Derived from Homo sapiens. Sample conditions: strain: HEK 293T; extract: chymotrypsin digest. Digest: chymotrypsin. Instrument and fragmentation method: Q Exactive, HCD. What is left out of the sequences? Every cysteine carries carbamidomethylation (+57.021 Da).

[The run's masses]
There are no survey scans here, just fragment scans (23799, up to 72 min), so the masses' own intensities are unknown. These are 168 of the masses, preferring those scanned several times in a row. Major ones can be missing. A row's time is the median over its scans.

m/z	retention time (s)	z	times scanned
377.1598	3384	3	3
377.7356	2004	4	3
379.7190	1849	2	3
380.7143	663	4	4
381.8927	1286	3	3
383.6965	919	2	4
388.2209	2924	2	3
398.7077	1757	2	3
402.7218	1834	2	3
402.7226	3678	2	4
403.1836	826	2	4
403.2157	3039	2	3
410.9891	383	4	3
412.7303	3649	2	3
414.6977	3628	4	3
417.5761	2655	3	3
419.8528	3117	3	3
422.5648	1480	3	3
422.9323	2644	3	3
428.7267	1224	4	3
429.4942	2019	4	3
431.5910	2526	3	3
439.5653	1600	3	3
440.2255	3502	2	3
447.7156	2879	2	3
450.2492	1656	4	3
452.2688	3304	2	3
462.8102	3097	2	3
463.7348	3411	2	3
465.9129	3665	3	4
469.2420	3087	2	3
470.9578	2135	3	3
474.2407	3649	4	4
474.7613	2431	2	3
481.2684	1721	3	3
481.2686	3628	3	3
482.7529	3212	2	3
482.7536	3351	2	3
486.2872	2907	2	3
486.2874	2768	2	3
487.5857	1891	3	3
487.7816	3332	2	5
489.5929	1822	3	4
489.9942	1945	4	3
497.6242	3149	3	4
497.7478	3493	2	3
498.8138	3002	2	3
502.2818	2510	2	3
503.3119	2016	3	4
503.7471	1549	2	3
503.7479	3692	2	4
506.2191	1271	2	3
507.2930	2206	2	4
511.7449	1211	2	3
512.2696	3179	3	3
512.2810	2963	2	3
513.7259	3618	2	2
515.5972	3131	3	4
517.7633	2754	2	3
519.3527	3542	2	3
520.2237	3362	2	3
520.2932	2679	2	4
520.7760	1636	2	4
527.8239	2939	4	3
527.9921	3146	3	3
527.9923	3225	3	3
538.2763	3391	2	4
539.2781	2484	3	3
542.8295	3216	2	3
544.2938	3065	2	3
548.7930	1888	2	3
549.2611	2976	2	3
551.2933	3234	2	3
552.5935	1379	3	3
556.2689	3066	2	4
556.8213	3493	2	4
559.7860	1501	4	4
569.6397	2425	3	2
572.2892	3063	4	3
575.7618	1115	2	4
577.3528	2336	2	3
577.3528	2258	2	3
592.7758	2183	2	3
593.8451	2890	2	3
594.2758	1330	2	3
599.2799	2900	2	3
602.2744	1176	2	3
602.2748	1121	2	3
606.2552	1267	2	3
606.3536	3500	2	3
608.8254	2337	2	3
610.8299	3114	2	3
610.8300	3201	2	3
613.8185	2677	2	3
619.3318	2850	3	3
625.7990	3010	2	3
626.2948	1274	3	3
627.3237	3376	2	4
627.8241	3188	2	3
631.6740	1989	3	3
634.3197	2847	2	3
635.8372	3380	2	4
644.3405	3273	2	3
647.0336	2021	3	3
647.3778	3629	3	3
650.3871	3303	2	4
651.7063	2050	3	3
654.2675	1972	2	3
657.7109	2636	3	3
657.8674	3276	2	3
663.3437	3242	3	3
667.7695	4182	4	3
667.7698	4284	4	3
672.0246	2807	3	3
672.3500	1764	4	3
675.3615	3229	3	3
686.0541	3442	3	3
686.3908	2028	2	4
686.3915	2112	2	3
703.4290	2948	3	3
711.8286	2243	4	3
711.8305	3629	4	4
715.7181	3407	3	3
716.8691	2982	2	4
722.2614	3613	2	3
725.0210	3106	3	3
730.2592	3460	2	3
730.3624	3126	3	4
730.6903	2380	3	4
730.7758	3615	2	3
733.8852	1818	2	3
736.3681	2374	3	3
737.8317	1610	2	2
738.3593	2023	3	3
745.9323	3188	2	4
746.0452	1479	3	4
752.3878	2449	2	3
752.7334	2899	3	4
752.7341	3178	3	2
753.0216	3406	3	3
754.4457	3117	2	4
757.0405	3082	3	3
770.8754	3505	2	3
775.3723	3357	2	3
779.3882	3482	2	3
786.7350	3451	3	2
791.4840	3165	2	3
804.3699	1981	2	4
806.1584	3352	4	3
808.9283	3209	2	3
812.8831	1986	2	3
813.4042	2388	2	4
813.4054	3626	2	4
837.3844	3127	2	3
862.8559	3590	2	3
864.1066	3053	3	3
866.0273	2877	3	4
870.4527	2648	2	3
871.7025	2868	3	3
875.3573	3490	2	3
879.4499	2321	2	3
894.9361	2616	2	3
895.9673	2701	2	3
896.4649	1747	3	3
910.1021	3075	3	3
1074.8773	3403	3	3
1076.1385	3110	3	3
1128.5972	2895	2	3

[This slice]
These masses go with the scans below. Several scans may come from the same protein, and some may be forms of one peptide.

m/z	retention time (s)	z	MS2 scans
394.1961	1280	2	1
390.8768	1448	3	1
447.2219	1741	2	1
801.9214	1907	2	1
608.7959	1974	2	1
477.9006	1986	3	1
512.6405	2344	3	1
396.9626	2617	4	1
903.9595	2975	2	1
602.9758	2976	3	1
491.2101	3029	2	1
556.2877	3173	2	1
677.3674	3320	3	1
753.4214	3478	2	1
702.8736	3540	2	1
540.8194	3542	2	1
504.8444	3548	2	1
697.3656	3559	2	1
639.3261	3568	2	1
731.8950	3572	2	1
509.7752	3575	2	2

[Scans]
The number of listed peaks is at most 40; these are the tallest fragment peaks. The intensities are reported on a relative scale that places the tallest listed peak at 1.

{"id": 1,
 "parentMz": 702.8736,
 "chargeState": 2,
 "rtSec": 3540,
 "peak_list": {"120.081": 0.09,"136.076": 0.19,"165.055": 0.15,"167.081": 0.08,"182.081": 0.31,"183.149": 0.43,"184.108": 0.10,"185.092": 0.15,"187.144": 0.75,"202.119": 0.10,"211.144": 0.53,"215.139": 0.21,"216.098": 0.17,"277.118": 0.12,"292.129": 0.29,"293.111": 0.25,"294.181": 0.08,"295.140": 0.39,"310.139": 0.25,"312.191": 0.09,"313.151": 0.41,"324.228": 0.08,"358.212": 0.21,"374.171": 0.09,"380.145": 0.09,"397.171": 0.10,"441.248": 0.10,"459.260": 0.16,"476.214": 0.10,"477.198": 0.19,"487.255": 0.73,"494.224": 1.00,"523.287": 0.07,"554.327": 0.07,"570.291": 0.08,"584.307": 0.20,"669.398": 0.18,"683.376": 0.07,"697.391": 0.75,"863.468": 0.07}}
Best match: TIPIFEPLPSQY (98%)
Source protein: Activating signal cointegrator 1 complex subunit 3 (ASCC3, Q8N3C0)
Interpreted peaks: 120.08 = immonium F, 136.08 = immonium Y, 167.08 = int PS-H2O, 182.08 = y1, 183.15 = int IP-CO, 185.09 = int PS, 187.14 = a2, 211.14 = int IP, 215.14 = b2, 216.10 = int SQ, 277.12 = int FE, 292.13 = y2-H2O, 293.11 = y2-NH3, 294.18 = b3-H2O, 295.14 = int PSQ-H2O, 310.14 = y2, 312.19 = b3, 313.15 = int PSQ, 324.23 = int IPI, 358.21 = int PIF, 374.17 = int FEP, 380.15 = y3-NH3, 397.17 = y3, 476.21 = y4-H2O, 477.20 = y4-NH3, 487.26 = int PIFE, 494.22 = y4, 523.29 = int PLPSQ, 584.31 = int PIFEP, 683.38 = b6-H2O, 697.39 = int PIFEPL

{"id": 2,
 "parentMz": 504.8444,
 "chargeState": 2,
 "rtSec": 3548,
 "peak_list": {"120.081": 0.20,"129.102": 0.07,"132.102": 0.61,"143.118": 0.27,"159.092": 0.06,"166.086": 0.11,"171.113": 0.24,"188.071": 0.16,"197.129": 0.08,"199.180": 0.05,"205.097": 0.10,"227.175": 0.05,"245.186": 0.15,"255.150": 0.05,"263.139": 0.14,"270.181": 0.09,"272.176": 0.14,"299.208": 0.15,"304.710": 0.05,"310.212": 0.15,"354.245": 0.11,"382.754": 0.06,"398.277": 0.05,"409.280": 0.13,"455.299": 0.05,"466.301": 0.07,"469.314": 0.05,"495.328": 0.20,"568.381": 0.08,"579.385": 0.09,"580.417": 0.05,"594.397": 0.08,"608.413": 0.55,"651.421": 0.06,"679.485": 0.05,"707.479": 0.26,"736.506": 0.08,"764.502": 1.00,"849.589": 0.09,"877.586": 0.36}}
Best match: KGIPVLVGLL (99%)
Source protein: Catenin delta-1 (CTNND1, O60716)
Interpreted peaks: 132.10 = y1, 143.12 = int GI-CO, 171.11 = int GI, 197.13 = int PV, 227.18 = y2-H2O, 245.19 = y2, 270.18 = int LVG, 299.21 = b3, 304.71 = b6++, 310.21 = int IPV, 354.25 = b7++, 382.75 = b8++, 409.28 = int PVLV, 466.30 = int PVLVG, 495.33 = b5, 579.39 = int PVLVGL, 580.42 = a6, 608.41 = b6, 679.49 = a7, 707.48 = b7, 736.51 = a8, 764.50 = b8, 849.59 = a9, 877.59 = b9

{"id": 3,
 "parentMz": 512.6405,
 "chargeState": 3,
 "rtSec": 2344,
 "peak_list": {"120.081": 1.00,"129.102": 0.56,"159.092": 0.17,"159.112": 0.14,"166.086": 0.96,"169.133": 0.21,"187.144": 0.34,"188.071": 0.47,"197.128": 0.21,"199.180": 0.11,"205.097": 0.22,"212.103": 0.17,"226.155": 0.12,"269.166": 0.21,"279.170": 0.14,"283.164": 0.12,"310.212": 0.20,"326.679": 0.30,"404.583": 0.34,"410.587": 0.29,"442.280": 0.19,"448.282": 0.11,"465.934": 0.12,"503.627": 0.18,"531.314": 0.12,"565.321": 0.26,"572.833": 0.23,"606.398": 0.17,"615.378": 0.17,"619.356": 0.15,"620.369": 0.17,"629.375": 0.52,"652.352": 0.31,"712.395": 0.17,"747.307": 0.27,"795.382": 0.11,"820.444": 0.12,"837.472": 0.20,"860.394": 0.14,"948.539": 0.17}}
Best match: AIRSHSPAKPVLIF (99%)
Source protein: Activating signal cointegrator 1 complex subunit 3 (ASCC3, Q8N3C0)
Interpreted peaks: 120.08 = immonium F, 166.09 = y1, 169.13 = int PV-CO, 197.13 = int PV, 226.16 = int KP, 279.17 = y2, 283.16 = b5++, 310.21 = int PVL, 326.68 = b6++, 565.32 = b5, 572.83 = b11++, 606.40 = int PAKPVL, 620.37 = b12-H2O++, 629.38 = b12++, 652.35 = b6, 820.44 = b8, 948.54 = b9

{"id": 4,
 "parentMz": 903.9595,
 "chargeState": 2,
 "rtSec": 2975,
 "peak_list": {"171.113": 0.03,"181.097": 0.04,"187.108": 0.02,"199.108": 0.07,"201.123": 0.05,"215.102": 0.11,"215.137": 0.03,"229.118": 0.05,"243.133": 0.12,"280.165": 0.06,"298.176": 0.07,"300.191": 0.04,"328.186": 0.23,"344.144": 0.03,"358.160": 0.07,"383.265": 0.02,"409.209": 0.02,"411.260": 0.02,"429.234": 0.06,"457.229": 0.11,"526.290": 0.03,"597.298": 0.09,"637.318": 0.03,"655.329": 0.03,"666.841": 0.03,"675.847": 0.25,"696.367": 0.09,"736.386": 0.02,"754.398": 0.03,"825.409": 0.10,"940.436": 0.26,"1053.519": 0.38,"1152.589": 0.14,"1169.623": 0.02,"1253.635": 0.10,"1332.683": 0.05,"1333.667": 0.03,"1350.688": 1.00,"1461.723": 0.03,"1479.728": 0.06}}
Best match: VDLEPTVIDEVRTGTY (99%)
Source protein: Tubulin alpha-1A chain (TUBA1A, Q71U36) (or a close relative)
Interpreted peaks: 171.11 = int PT-CO, 181.10 = int PT-H2O, 187.11 = a2, 199.11 = int PT, 201.12 = int TV, 215.10 = b2, 215.14 = int LE-CO, 229.12 = int DL, 243.13 = int LE, 280.17 = int PTV-H2O, 298.18 = int PTV, 300.19 = a3, 328.19 = b3, 344.14 = int DEV, 358.16 = int DLE, 411.26 = int PTVI, 429.23 = a4, 457.23 = b4, 526.29 = int PTVID, 597.30 = y5, 637.32 = b6-H2O, 655.33 = b6, 666.84 = y12-H2O++, 675.85 = y12++, 696.37 = y6, 736.39 = b7-H2O, 754.40 = b7, 825.41 = y7, 940.44 = y8, 1053.52 = y9, 1152.59 = y10, 1253.64 = y11, 1332.68 = y12-H2O, 1333.67 = y12-NH3, 1350.69 = y12, 1461.72 = y13-H2O, 1479.73 = y13

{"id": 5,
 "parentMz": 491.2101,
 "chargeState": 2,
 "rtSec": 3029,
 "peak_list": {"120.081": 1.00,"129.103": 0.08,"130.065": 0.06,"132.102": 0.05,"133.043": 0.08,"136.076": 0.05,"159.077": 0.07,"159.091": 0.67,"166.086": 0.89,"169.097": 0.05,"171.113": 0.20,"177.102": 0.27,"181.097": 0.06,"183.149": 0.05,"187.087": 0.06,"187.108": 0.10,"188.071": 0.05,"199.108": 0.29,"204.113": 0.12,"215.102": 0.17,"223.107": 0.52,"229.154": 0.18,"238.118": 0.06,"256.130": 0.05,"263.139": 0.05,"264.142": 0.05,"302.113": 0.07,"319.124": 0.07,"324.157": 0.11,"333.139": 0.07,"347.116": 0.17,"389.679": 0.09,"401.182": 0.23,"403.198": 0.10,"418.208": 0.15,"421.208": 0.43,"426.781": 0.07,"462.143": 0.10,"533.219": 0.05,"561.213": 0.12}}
Best match: VDWCPTGF (99%)
Source protein: Tubulin alpha-1A chain (TUBA1A, Q71U36) (or a close relative)
Interpreted peaks: 120.08 = immonium F, 133.04 = immonium C(cam), 159.08 = int TG, 159.09 = immonium W, 166.09 = y1, 171.11 = int PT-CO, 181.10 = int PT-H2O, 187.11 = a2, 199.11 = int PT, 215.10 = b2, 223.11 = y2, 238.12 = int PTG-H2O, 256.13 = int PTG, 302.11 = int DW, 319.12 = int WC-CO, 324.16 = y3, 347.12 = int WC, 401.18 = b3, 403.20 = y4-H2O, 421.21 = y4, 462.14 = int DWC, 533.22 = a4, 561.21 = b4

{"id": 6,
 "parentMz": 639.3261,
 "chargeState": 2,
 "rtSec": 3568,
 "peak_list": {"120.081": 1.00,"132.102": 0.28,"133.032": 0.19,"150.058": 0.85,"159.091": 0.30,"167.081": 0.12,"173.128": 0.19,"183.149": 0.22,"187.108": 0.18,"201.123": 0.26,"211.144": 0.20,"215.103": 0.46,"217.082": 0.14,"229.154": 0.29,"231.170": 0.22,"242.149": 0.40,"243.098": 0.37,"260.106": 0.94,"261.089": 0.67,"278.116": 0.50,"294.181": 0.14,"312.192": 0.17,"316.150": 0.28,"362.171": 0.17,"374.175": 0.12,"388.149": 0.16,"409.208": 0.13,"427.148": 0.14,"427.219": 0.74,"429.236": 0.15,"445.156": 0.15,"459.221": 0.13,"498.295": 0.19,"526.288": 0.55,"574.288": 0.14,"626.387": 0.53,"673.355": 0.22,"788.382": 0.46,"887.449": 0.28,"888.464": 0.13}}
Best match: VDFPITDVLQM (99%)
Source protein: Activating signal cointegrator 1 complex subunit 3 (ASCC3, Q8N3C0)
Interpreted peaks: 120.08 = immonium F, 150.06 = y1, 187.11 = a2, 215.10 = b2, 260.11 = y2-H2O, 261.09 = y2-NH3, 278.12 = y2, 294.18 = int PIT-H2O, 312.19 = int PIT, 316.15 = int TDV, 362.17 = b3, 374.18 = y3-NH3, 427.22 = int PITD, 429.24 = int ITDV, 459.22 = b4, 526.29 = int PITDV, 673.36 = b6, 788.38 = b7, 887.45 = b8

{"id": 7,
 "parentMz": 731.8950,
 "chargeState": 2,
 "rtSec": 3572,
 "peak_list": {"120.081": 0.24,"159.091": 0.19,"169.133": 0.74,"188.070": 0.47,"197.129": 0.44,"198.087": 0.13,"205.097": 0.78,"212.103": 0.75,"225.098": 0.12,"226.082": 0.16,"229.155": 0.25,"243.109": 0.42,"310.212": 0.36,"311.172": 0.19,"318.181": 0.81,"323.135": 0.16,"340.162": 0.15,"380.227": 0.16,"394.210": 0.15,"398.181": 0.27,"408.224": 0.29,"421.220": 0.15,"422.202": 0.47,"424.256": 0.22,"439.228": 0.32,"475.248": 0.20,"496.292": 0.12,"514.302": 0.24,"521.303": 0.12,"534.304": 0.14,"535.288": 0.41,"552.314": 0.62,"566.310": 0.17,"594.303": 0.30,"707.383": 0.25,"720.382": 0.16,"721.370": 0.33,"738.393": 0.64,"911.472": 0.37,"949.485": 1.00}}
Best match: QNPVIWPNPVIW (70%); QNPVIWPNPIVW (30%)
Another sequence also explains some of the peaks.
Source protein: Melanoma-associated antigen D1 (MAGED1, Q9Y5V3), if the peptide is right
Interpreted peaks for the leading candidate: 159.09 = immonium W, 169.13 = int PV-CO, 197.13 = int PV, 205.10 = y1, 212.10 = int NP, 225.10 = b2-H2O, 226.08 = b2-NH3, 243.11 = b2, 310.21 = int PVI, 311.17 = int NPV, 318.18 = y2, 323.14 = b3-NH3, 340.16 = b3, 398.18 = int WPN, 408.22 = int PNPV, 421.22 = b4-H2O, 422.20 = b4-NH3, 424.26 = int NPVI, 439.23 = b4, 496.29 = y4-H2O, 514.30 = y4, 534.30 = b5-H2O, 535.29 = b5-NH3, 552.31 = b5, 707.38 = int PVIWPN, 720.38 = b6-H2O, 721.37 = b6-NH3, 738.39 = b6, 911.47 = y7, 949.49 = b8

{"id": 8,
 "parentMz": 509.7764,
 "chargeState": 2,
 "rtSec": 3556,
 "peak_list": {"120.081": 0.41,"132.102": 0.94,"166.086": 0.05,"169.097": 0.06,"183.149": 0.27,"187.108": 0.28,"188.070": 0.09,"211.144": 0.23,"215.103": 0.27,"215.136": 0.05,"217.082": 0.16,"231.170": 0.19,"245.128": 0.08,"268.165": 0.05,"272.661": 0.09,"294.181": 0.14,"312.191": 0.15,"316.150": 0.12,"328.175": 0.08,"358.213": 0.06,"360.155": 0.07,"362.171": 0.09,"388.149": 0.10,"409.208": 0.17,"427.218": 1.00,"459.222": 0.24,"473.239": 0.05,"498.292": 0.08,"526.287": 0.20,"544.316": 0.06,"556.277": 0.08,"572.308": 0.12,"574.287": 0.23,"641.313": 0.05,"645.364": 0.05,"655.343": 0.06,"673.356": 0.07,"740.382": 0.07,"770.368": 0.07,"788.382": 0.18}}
Relative to scan 6, the neutral mass is about 259.10 Da lighter. The peaks in common include scan 6's b2, b3, b4, b6 and b7.
Best match: VDFPITDVL (98%)
Source protein: Activating signal cointegrator 1 complex subunit 3 (ASCC3, Q8N3C0)
Interpreted peaks: 120.08 = immonium F, 132.10 = y1, 183.15 = int PI-CO, 187.11 = a2, 211.14 = int PI, 215.10 = b2, 217.08 = int TD, 231.17 = y2, 245.13 = int FP, 294.18 = int PIT-H2O, 312.19 = int PIT, 316.15 = int TDV, 358.21 = int FPI, 360.16 = int DFP, 362.17 = b3, 427.22 = int PITD, 459.22 = b4, 473.24 = int DFPI, 526.29 = int PITDV, 544.32 = a5, 572.31 = b5, 645.36 = a6, 655.34 = b6-H2O, 673.36 = b6, 770.37 = b7-H2O, 788.38 = b7

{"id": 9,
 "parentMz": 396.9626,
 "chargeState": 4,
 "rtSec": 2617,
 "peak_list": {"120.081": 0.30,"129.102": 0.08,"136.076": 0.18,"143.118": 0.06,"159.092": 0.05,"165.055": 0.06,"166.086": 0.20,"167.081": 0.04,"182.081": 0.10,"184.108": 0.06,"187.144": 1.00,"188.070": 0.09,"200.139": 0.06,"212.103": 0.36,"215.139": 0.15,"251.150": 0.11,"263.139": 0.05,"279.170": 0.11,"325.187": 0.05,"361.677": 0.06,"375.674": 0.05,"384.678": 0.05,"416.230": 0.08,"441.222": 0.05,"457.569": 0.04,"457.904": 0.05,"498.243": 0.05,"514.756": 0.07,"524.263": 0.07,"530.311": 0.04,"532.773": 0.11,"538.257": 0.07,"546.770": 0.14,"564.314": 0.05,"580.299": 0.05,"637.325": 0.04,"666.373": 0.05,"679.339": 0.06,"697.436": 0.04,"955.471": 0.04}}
Best match: TLPNIENHHLHLF (99%)
Source protein: Activating signal cointegrator 1 complex subunit 3 (ASCC3, Q8N3C0)
Interpreted peaks: 120.08 = immonium F, 166.09 = y1, 184.11 = int PN-CO, 187.14 = a2, 212.10 = int PN, 215.14 = b2, 251.15 = int HL, 279.17 = y2, 325.19 = int LPN, 416.23 = y3, 457.57 = y11+++, 457.90 = y11+++ 13C, 514.76 = y8-H2O++, 580.30 = y9++, 637.33 = y10++, 666.37 = y5

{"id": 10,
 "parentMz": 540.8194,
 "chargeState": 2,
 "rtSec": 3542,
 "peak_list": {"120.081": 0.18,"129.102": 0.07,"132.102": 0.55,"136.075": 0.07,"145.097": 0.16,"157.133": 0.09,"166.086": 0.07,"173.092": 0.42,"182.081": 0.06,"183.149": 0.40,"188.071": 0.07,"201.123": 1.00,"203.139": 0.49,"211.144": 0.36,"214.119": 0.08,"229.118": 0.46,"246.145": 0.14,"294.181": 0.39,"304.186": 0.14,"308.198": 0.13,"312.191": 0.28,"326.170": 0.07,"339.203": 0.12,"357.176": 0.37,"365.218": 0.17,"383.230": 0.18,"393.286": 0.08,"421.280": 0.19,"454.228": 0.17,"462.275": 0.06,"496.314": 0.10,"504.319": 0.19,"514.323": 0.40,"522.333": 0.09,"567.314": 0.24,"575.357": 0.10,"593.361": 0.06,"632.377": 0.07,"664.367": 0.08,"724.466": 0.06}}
Best match: DLQPLPITAL (99%)
Source protein: Activating signal cointegrator 1 complex subunit 3 (ASCC3, Q8N3C0)
Interpreted peaks: 132.10 = y1, 145.10 = int TA-CO, 173.09 = int TA, 183.15 = int PL-CO, 201.12 = a2, 203.14 = y2, 211.14 = int PL, 229.12 = b2, 294.18 = int PIT-H2O, 304.19 = y3, 308.20 = int PLP, 312.19 = int PIT, 339.20 = int LQP, 357.18 = b3, 383.23 = int PITA, 421.28 = int PLPI, 454.23 = b4, 496.31 = y5-H2O, 514.32 = y5, 567.31 = b5, 593.36 = int PLPITA, 664.37 = b6, 724.47 = y7

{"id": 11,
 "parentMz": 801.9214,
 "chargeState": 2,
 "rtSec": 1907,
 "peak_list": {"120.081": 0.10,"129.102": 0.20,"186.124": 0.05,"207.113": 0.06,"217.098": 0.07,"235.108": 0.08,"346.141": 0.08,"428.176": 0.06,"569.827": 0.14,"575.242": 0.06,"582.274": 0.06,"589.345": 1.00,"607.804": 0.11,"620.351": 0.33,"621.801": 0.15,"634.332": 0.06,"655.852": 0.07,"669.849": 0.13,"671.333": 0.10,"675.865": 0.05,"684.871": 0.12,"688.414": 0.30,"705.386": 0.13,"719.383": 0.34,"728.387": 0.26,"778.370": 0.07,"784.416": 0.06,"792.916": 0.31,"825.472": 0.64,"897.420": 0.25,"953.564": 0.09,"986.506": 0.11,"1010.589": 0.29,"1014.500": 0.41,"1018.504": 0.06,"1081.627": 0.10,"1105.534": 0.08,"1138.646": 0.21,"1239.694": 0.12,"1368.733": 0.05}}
Best match: FSETGAGKHVPRAVF (99%)
Source protein: Tubulin alpha-1A chain (TUBA1A, Q71U36) (or a close relative)
Interpreted peaks: 120.08 = immonium F, 186.12 = int GK, 207.11 = a2, 217.10 = b2-H2O, 235.11 = b2, 346.14 = b3-H2O, 569.83 = y11++, 575.24 = b6-H2O, 589.35 = y5, 620.35 = y12++, 634.33 = b12++, 669.85 = b13++, 675.87 = y13-H2O++, 684.87 = y13++, 688.41 = y6, 719.38 = b14++, 728.39 = y14++, 778.37 = b8, 792.92 = precursor-H2O++, 825.47 = y7, 897.42 = b9-H2O, 953.56 = y8, 986.51 = a10, 1010.59 = y9, 1014.50 = b10, 1081.63 = y10, 1138.65 = y11, 1239.69 = y12, 1368.73 = y13

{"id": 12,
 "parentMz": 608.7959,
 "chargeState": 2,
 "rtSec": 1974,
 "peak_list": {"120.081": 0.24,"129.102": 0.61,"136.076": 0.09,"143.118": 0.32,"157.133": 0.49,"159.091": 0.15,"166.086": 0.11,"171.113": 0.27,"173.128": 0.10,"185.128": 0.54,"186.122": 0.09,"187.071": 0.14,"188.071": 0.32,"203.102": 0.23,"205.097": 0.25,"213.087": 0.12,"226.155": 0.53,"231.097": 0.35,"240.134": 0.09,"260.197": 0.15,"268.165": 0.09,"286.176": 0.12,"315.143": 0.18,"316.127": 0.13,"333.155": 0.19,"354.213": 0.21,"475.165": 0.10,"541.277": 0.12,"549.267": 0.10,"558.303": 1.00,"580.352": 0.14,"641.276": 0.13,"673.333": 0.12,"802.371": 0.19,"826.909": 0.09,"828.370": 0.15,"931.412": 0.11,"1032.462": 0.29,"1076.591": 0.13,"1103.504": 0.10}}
Best match: LATEEDPKQW (99%)
Source protein: Activating signal cointegrator 1 complex subunit 3 (ASCC3, Q8N3C0)
Interpreted peaks: 157.13 = a2, 159.09 = immonium W, 185.13 = b2, 203.10 = int TE-CO, 205.10 = y1, 213.09 = int DP, 226.16 = int PK, 231.10 = int TE, 268.17 = b3-H2O, 286.18 = b3, 315.14 = y2-H2O, 316.13 = y2-NH3, 333.16 = y2, 354.21 = int PKQ, 475.17 = int TEED, 541.28 = y4-NH3, 558.30 = y4, 641.28 = b6-H2O, 673.33 = y5, 802.37 = y6, 931.41 = y7, 1032.46 = y8, 1103.50 = y9

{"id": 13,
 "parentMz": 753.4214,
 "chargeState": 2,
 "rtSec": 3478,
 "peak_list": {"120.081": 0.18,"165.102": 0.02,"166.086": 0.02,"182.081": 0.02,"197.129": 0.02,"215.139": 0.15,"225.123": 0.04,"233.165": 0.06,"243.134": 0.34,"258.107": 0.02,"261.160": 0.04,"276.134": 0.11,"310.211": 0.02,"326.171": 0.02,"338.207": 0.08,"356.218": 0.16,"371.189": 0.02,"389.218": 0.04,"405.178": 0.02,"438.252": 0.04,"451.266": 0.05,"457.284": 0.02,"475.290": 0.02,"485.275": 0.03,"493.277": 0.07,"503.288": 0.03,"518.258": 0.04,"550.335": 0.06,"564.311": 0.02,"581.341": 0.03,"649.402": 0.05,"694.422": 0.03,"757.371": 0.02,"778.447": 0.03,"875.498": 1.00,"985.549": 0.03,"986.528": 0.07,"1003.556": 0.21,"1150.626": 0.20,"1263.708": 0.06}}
Best match: ELLFQPEVVRIY (99%)
Source protein: Catenin delta-1 (CTNND1, O60716)
Interpreted peaks: 120.08 = immonium F, 182.08 = y1, 215.14 = a2, 225.12 = b2-H2O, 233.17 = int LF-CO, 243.13 = b2, 261.16 = int LF, 276.13 = int FQ, 326.17 = int PEV, 338.21 = b3-H2O, 356.22 = b3, 389.22 = int LFQ, 438.25 = y7++, 451.27 = y3, 475.29 = a4, 485.28 = b4-H2O, 493.28 = y8-H2O++, 503.29 = b4, 550.34 = y4, 581.34 = int PEVVR, 649.40 = y5, 694.42 = int PEVVRI, 778.45 = y6, 875.50 = y7, 985.55 = y8-H2O, 986.53 = y8-NH3, 1003.56 = y8, 1150.63 = y9, 1263.71 = y10

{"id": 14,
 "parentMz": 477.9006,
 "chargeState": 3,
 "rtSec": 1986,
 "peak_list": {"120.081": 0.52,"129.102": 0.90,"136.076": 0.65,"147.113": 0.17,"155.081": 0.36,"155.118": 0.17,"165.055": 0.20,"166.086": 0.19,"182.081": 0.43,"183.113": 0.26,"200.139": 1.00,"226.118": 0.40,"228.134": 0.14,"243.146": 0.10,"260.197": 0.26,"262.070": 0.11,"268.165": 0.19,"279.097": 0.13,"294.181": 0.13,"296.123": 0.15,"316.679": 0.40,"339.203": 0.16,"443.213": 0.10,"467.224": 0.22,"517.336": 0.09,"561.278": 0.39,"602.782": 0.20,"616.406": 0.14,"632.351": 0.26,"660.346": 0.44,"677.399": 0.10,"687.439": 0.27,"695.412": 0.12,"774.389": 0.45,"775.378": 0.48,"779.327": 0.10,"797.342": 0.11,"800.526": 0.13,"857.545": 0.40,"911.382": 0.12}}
Best match: NLGDVSHDSVNKF (90%)
Source protein: Activating signal cointegrator 1 complex subunit 3 (ASCC3, Q8N3C0)
Interpreted peaks: 120.08 = immonium F, 166.09 = y1, 200.14 = a2, 228.13 = b2, 294.18 = y2, 467.22 = y8++, 602.78 = y11++

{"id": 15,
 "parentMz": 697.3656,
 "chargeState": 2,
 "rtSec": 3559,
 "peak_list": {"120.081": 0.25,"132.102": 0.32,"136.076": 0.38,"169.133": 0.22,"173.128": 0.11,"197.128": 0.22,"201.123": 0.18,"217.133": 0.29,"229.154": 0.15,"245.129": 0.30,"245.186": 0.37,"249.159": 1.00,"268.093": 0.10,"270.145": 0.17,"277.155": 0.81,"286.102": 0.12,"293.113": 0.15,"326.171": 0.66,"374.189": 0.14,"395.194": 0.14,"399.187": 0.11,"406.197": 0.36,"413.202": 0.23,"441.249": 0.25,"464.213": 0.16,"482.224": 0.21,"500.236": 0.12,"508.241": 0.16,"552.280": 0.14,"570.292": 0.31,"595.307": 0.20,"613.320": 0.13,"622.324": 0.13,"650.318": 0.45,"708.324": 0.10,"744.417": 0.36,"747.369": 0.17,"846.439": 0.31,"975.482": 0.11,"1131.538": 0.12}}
Best match: LYEPFPVESSLL (99%)
Source protein: Activating signal cointegrator 1 complex subunit 3 (ASCC3, Q8N3C0)
Interpreted peaks: 120.08 = immonium F, 132.10 = y1, 136.08 = immonium Y, 169.13 = int PV-CO, 173.13 = int SL-CO, 197.13 = int PV, 201.12 = int SL, 217.13 = int PF-CO, 245.13 = int PF, 245.19 = y2, 249.16 = a2, 277.16 = b2, 293.11 = int YE, 326.17 = int PVE, 406.20 = b3, 413.20 = int PVES, 441.25 = int PFPV, 500.24 = int PVESS, 570.29 = int PFPVE, 613.32 = int PVESSL, 622.32 = a5, 650.32 = b5, 744.42 = y7, 747.37 = b6, 846.44 = b7, 975.48 = b8, 1131.54 = b10-H2O

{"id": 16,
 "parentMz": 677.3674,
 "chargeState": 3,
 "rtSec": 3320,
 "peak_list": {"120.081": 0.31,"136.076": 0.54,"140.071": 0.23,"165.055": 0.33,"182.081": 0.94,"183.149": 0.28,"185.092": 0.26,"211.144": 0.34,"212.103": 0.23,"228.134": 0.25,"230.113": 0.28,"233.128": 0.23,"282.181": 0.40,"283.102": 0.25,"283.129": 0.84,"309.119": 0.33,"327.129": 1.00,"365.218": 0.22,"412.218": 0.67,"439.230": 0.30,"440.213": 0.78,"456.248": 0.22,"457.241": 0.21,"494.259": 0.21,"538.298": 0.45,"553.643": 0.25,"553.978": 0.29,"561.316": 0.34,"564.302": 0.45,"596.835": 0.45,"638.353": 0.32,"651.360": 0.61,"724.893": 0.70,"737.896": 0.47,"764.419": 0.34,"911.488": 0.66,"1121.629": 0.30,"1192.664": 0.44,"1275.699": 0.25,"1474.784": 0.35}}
Best match: QTNLVPYPRIHFPLATY (90%)
Source protein: Tubulin alpha-1A chain (TUBA1A, Q71U36) (or a close relative)
Interpreted peaks: 120.08 = immonium F, 136.08 = immonium Y, 182.08 = y1, 183.15 = int PL-CO, 211.14 = int PL, 212.10 = b2-H2O, 228.13 = int NL, 230.11 = b2, 282.18 = int PLA, 283.13 = y2, 327.13 = b3-NH3, 439.23 = b4-H2O, 440.21 = b4-NH3, 457.24 = b4, 538.30 = b5-H2O, 564.30 = y5, 651.36 = b11-H2O++, 724.89 = b12-H2O++, 737.90 = y12++, 764.42 = int PYPRIH, 1474.78 = y12

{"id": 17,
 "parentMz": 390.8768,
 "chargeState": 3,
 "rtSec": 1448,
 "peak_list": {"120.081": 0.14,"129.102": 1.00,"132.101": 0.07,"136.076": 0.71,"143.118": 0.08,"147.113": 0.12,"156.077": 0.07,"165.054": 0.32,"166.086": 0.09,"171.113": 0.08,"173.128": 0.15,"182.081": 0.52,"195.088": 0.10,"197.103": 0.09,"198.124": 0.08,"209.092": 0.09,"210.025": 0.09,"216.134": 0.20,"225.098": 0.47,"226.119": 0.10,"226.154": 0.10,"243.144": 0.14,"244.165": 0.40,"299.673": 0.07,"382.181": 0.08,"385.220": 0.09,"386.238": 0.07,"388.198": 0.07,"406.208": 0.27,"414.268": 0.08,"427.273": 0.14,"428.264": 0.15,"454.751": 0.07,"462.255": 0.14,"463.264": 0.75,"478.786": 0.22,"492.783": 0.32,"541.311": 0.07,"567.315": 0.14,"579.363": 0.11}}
Best match: NKYPTSKAVY (90%)
Source protein: Activating signal cointegrator 1 complex subunit 3 (ASCC3, Q8N3C0)
Interpreted peaks: 136.08 = immonium Y, 182.08 = y1, 226.12 = b2-NH3, 243.14 = b2, 386.24 = int SKAV, 388.20 = b3-H2O, 406.21 = b3, 463.26 = y4-NH3, 567.32 = y5

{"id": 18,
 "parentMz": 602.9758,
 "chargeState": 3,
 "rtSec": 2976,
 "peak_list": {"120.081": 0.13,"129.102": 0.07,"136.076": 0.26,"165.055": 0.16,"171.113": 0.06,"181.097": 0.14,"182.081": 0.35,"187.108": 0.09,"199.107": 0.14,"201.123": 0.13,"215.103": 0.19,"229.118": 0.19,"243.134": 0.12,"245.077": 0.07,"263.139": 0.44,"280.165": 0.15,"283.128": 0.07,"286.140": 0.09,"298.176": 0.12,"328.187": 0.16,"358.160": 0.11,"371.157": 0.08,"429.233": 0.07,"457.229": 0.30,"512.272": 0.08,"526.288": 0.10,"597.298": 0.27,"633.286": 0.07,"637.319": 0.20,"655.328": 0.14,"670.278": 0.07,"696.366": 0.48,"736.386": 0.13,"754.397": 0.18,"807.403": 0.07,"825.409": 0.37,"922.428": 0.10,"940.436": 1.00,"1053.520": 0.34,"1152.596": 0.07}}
Same neutral mass as scan 4, in a different charge state and at about the same time. Shared peaks include that scan's b6, b7, y5, y6, y7, y8, y9 and y10.
Best match: VDLEPTVIDEVRTGTY (99%)
Source protein: Tubulin alpha-1A chain (TUBA1A, Q71U36) (or a close relative)
Interpreted peaks: 136.08 = immonium Y, 171.11 = int PT-CO, 181.10 = int PT-H2O, 182.08 = y1, 187.11 = a2, 199.11 = int PT, 201.12 = int TV, 215.10 = b2, 229.12 = int DL, 243.13 = int LE, 245.08 = int DE, 280.17 = int PTV-H2O, 283.13 = y2, 298.18 = int PTV, 328.19 = b3, 358.16 = int DLE, 429.23 = a4, 457.23 = b4, 526.29 = int PTVID, 597.30 = y5, 637.32 = b6-H2O, 655.33 = b6, 696.37 = y6, 736.39 = b7-H2O, 754.40 = b7, 807.40 = y7-H2O, 825.41 = y7, 922.43 = y8-H2O, 940.44 = y8, 1053.52 = y9, 1152.60 = y10

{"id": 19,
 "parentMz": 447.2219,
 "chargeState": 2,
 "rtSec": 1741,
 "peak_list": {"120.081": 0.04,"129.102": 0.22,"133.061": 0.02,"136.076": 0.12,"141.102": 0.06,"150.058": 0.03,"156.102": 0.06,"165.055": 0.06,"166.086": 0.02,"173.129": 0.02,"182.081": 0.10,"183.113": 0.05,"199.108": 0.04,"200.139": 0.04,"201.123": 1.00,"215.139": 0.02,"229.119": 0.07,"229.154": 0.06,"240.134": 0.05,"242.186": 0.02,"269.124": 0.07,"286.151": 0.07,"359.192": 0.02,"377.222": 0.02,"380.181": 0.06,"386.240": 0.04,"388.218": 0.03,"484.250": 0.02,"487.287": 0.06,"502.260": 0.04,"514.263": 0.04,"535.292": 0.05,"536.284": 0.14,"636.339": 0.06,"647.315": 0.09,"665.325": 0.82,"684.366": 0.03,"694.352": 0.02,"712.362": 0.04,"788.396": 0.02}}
Best match: DIERPTY (99%)
Source protein: Tubulin alpha-1A chain (TUBA1A, Q71U36) (or a close relative)
Interpreted peaks: 136.08 = immonium Y, 182.08 = y1, 199.11 = int PT, 201.12 = a2, 229.12 = b2, 286.15 = int ER, 380.18 = y3, 484.25 = int ERPT, 514.26 = b4, 536.28 = y4, 647.32 = y5-H2O, 665.33 = y5, 684.37 = a6, 694.35 = b6-H2O, 712.36 = b6

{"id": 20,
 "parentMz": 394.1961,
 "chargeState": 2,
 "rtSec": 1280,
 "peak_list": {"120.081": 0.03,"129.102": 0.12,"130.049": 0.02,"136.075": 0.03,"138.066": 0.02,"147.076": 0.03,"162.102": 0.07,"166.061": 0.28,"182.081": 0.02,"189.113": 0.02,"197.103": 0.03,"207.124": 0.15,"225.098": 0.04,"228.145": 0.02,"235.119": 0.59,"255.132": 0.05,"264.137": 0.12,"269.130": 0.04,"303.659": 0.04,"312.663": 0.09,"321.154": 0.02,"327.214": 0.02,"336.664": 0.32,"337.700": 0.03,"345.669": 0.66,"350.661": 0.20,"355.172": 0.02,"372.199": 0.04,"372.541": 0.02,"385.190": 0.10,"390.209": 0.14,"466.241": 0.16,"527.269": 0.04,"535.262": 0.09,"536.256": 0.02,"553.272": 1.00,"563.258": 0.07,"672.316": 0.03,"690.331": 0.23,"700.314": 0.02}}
Best match: not identified

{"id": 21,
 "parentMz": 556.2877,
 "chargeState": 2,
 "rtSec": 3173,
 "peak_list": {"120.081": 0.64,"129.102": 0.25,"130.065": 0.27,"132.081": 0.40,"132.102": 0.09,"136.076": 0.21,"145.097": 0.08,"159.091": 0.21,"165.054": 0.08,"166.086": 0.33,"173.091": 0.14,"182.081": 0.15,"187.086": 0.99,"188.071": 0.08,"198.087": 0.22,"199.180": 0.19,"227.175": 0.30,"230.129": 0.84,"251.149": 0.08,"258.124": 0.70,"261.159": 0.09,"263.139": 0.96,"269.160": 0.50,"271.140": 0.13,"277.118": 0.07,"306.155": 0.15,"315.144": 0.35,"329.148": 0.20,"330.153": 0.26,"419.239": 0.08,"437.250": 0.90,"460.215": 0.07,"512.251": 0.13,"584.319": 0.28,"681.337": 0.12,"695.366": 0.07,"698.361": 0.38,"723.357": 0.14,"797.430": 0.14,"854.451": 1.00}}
Best match: AWGVNFPAHL (99%)
Source protein: Activating signal cointegrator 1 complex subunit 3 (ASCC3, Q8N3C0)
Interpreted peaks: 120.08 = immonium F, 132.10 = y1, 159.09 = immonium W, 230.13 = a2, 251.15 = y2-H2O, 258.12 = b2, 269.16 = y2, 271.14 = int GVN, 306.16 = int PAH, 315.14 = b3, 419.24 = y4-H2O, 437.25 = y4, 512.25 = y9-NH3++, 584.32 = y5, 681.34 = y6-NH3, 698.36 = y6, 797.43 = y7, 854.45 = y8

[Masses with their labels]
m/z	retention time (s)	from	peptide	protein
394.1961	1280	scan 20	not assigned	-
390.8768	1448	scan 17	NKYPTSKAVY	ASCC3
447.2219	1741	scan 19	DIERPTY	TUBA1A (or a close relative)
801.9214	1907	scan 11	FSETGAGKHVPRAVF	TUBA1A (or a close relative)
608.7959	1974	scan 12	LATEEDPKQW	ASCC3
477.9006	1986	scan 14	NLGDVSHDSVNKF	ASCC3
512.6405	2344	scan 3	AIRSHSPAKPVLIF	ASCC3
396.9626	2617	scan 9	TLPNIENHHLHLF	ASCC3
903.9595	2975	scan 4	VDLEPTVIDEVRTGTY	TUBA1A (or a close relative)
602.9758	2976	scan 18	VDLEPTVIDEVRTGTY	TUBA1A (or a close relative)
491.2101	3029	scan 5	VDWCPTGF	TUBA1A (or a close relative)
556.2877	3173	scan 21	AWGVNFPAHL	ASCC3
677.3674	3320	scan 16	QTNLVPYPRIHFPLATY	TUBA1A (or a close relative)
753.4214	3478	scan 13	ELLFQPEVVRIY	CTNND1
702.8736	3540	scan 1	TIPIFEPLPSQY	ASCC3
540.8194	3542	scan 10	DLQPLPITAL	ASCC3
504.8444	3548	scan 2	KGIPVLVGLL	CTNND1
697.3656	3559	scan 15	LYEPFPVESSLL	ASCC3
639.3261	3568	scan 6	VDFPITDVLQM	ASCC3
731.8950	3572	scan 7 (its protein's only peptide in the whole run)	QNPVIWPNPVIW (uncertain)	MAGED1, if the peptide is right (rests on one peptide)
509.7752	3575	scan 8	VDFPITDVL	ASCC3

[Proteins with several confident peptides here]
- Scans 1, 3, 6, 8, 9, 10, 12, 14, 15, 17 and 21: 11 peptides of Activating signal cointegrator 1 complex subunit 3 (ASCC3, Q8N3C0). These scans cover residues 1256-1267, 1304-1313, 1368-1377, 1548-1561, 1579-1588, 1650-1659, 1676-1686, 1717-1728, 1771-1783 and 1963-1975 of its 2202 residues.
- Scans 2 and 13: 2 peptides of Catenin delta-1 (CTNND1, O60716). These scans cover residues 408-417 and 657-668 of its 968 residues.
- Scans 4, 5, 11, 16, 18 and 19: 5 peptides of Tubulin alpha-1A chain (TUBA1A, Q71U36). These scans cover residues 53-83, 218-224, 256-272 and 344-351 of its 451 residues. Each could also come from a close relative.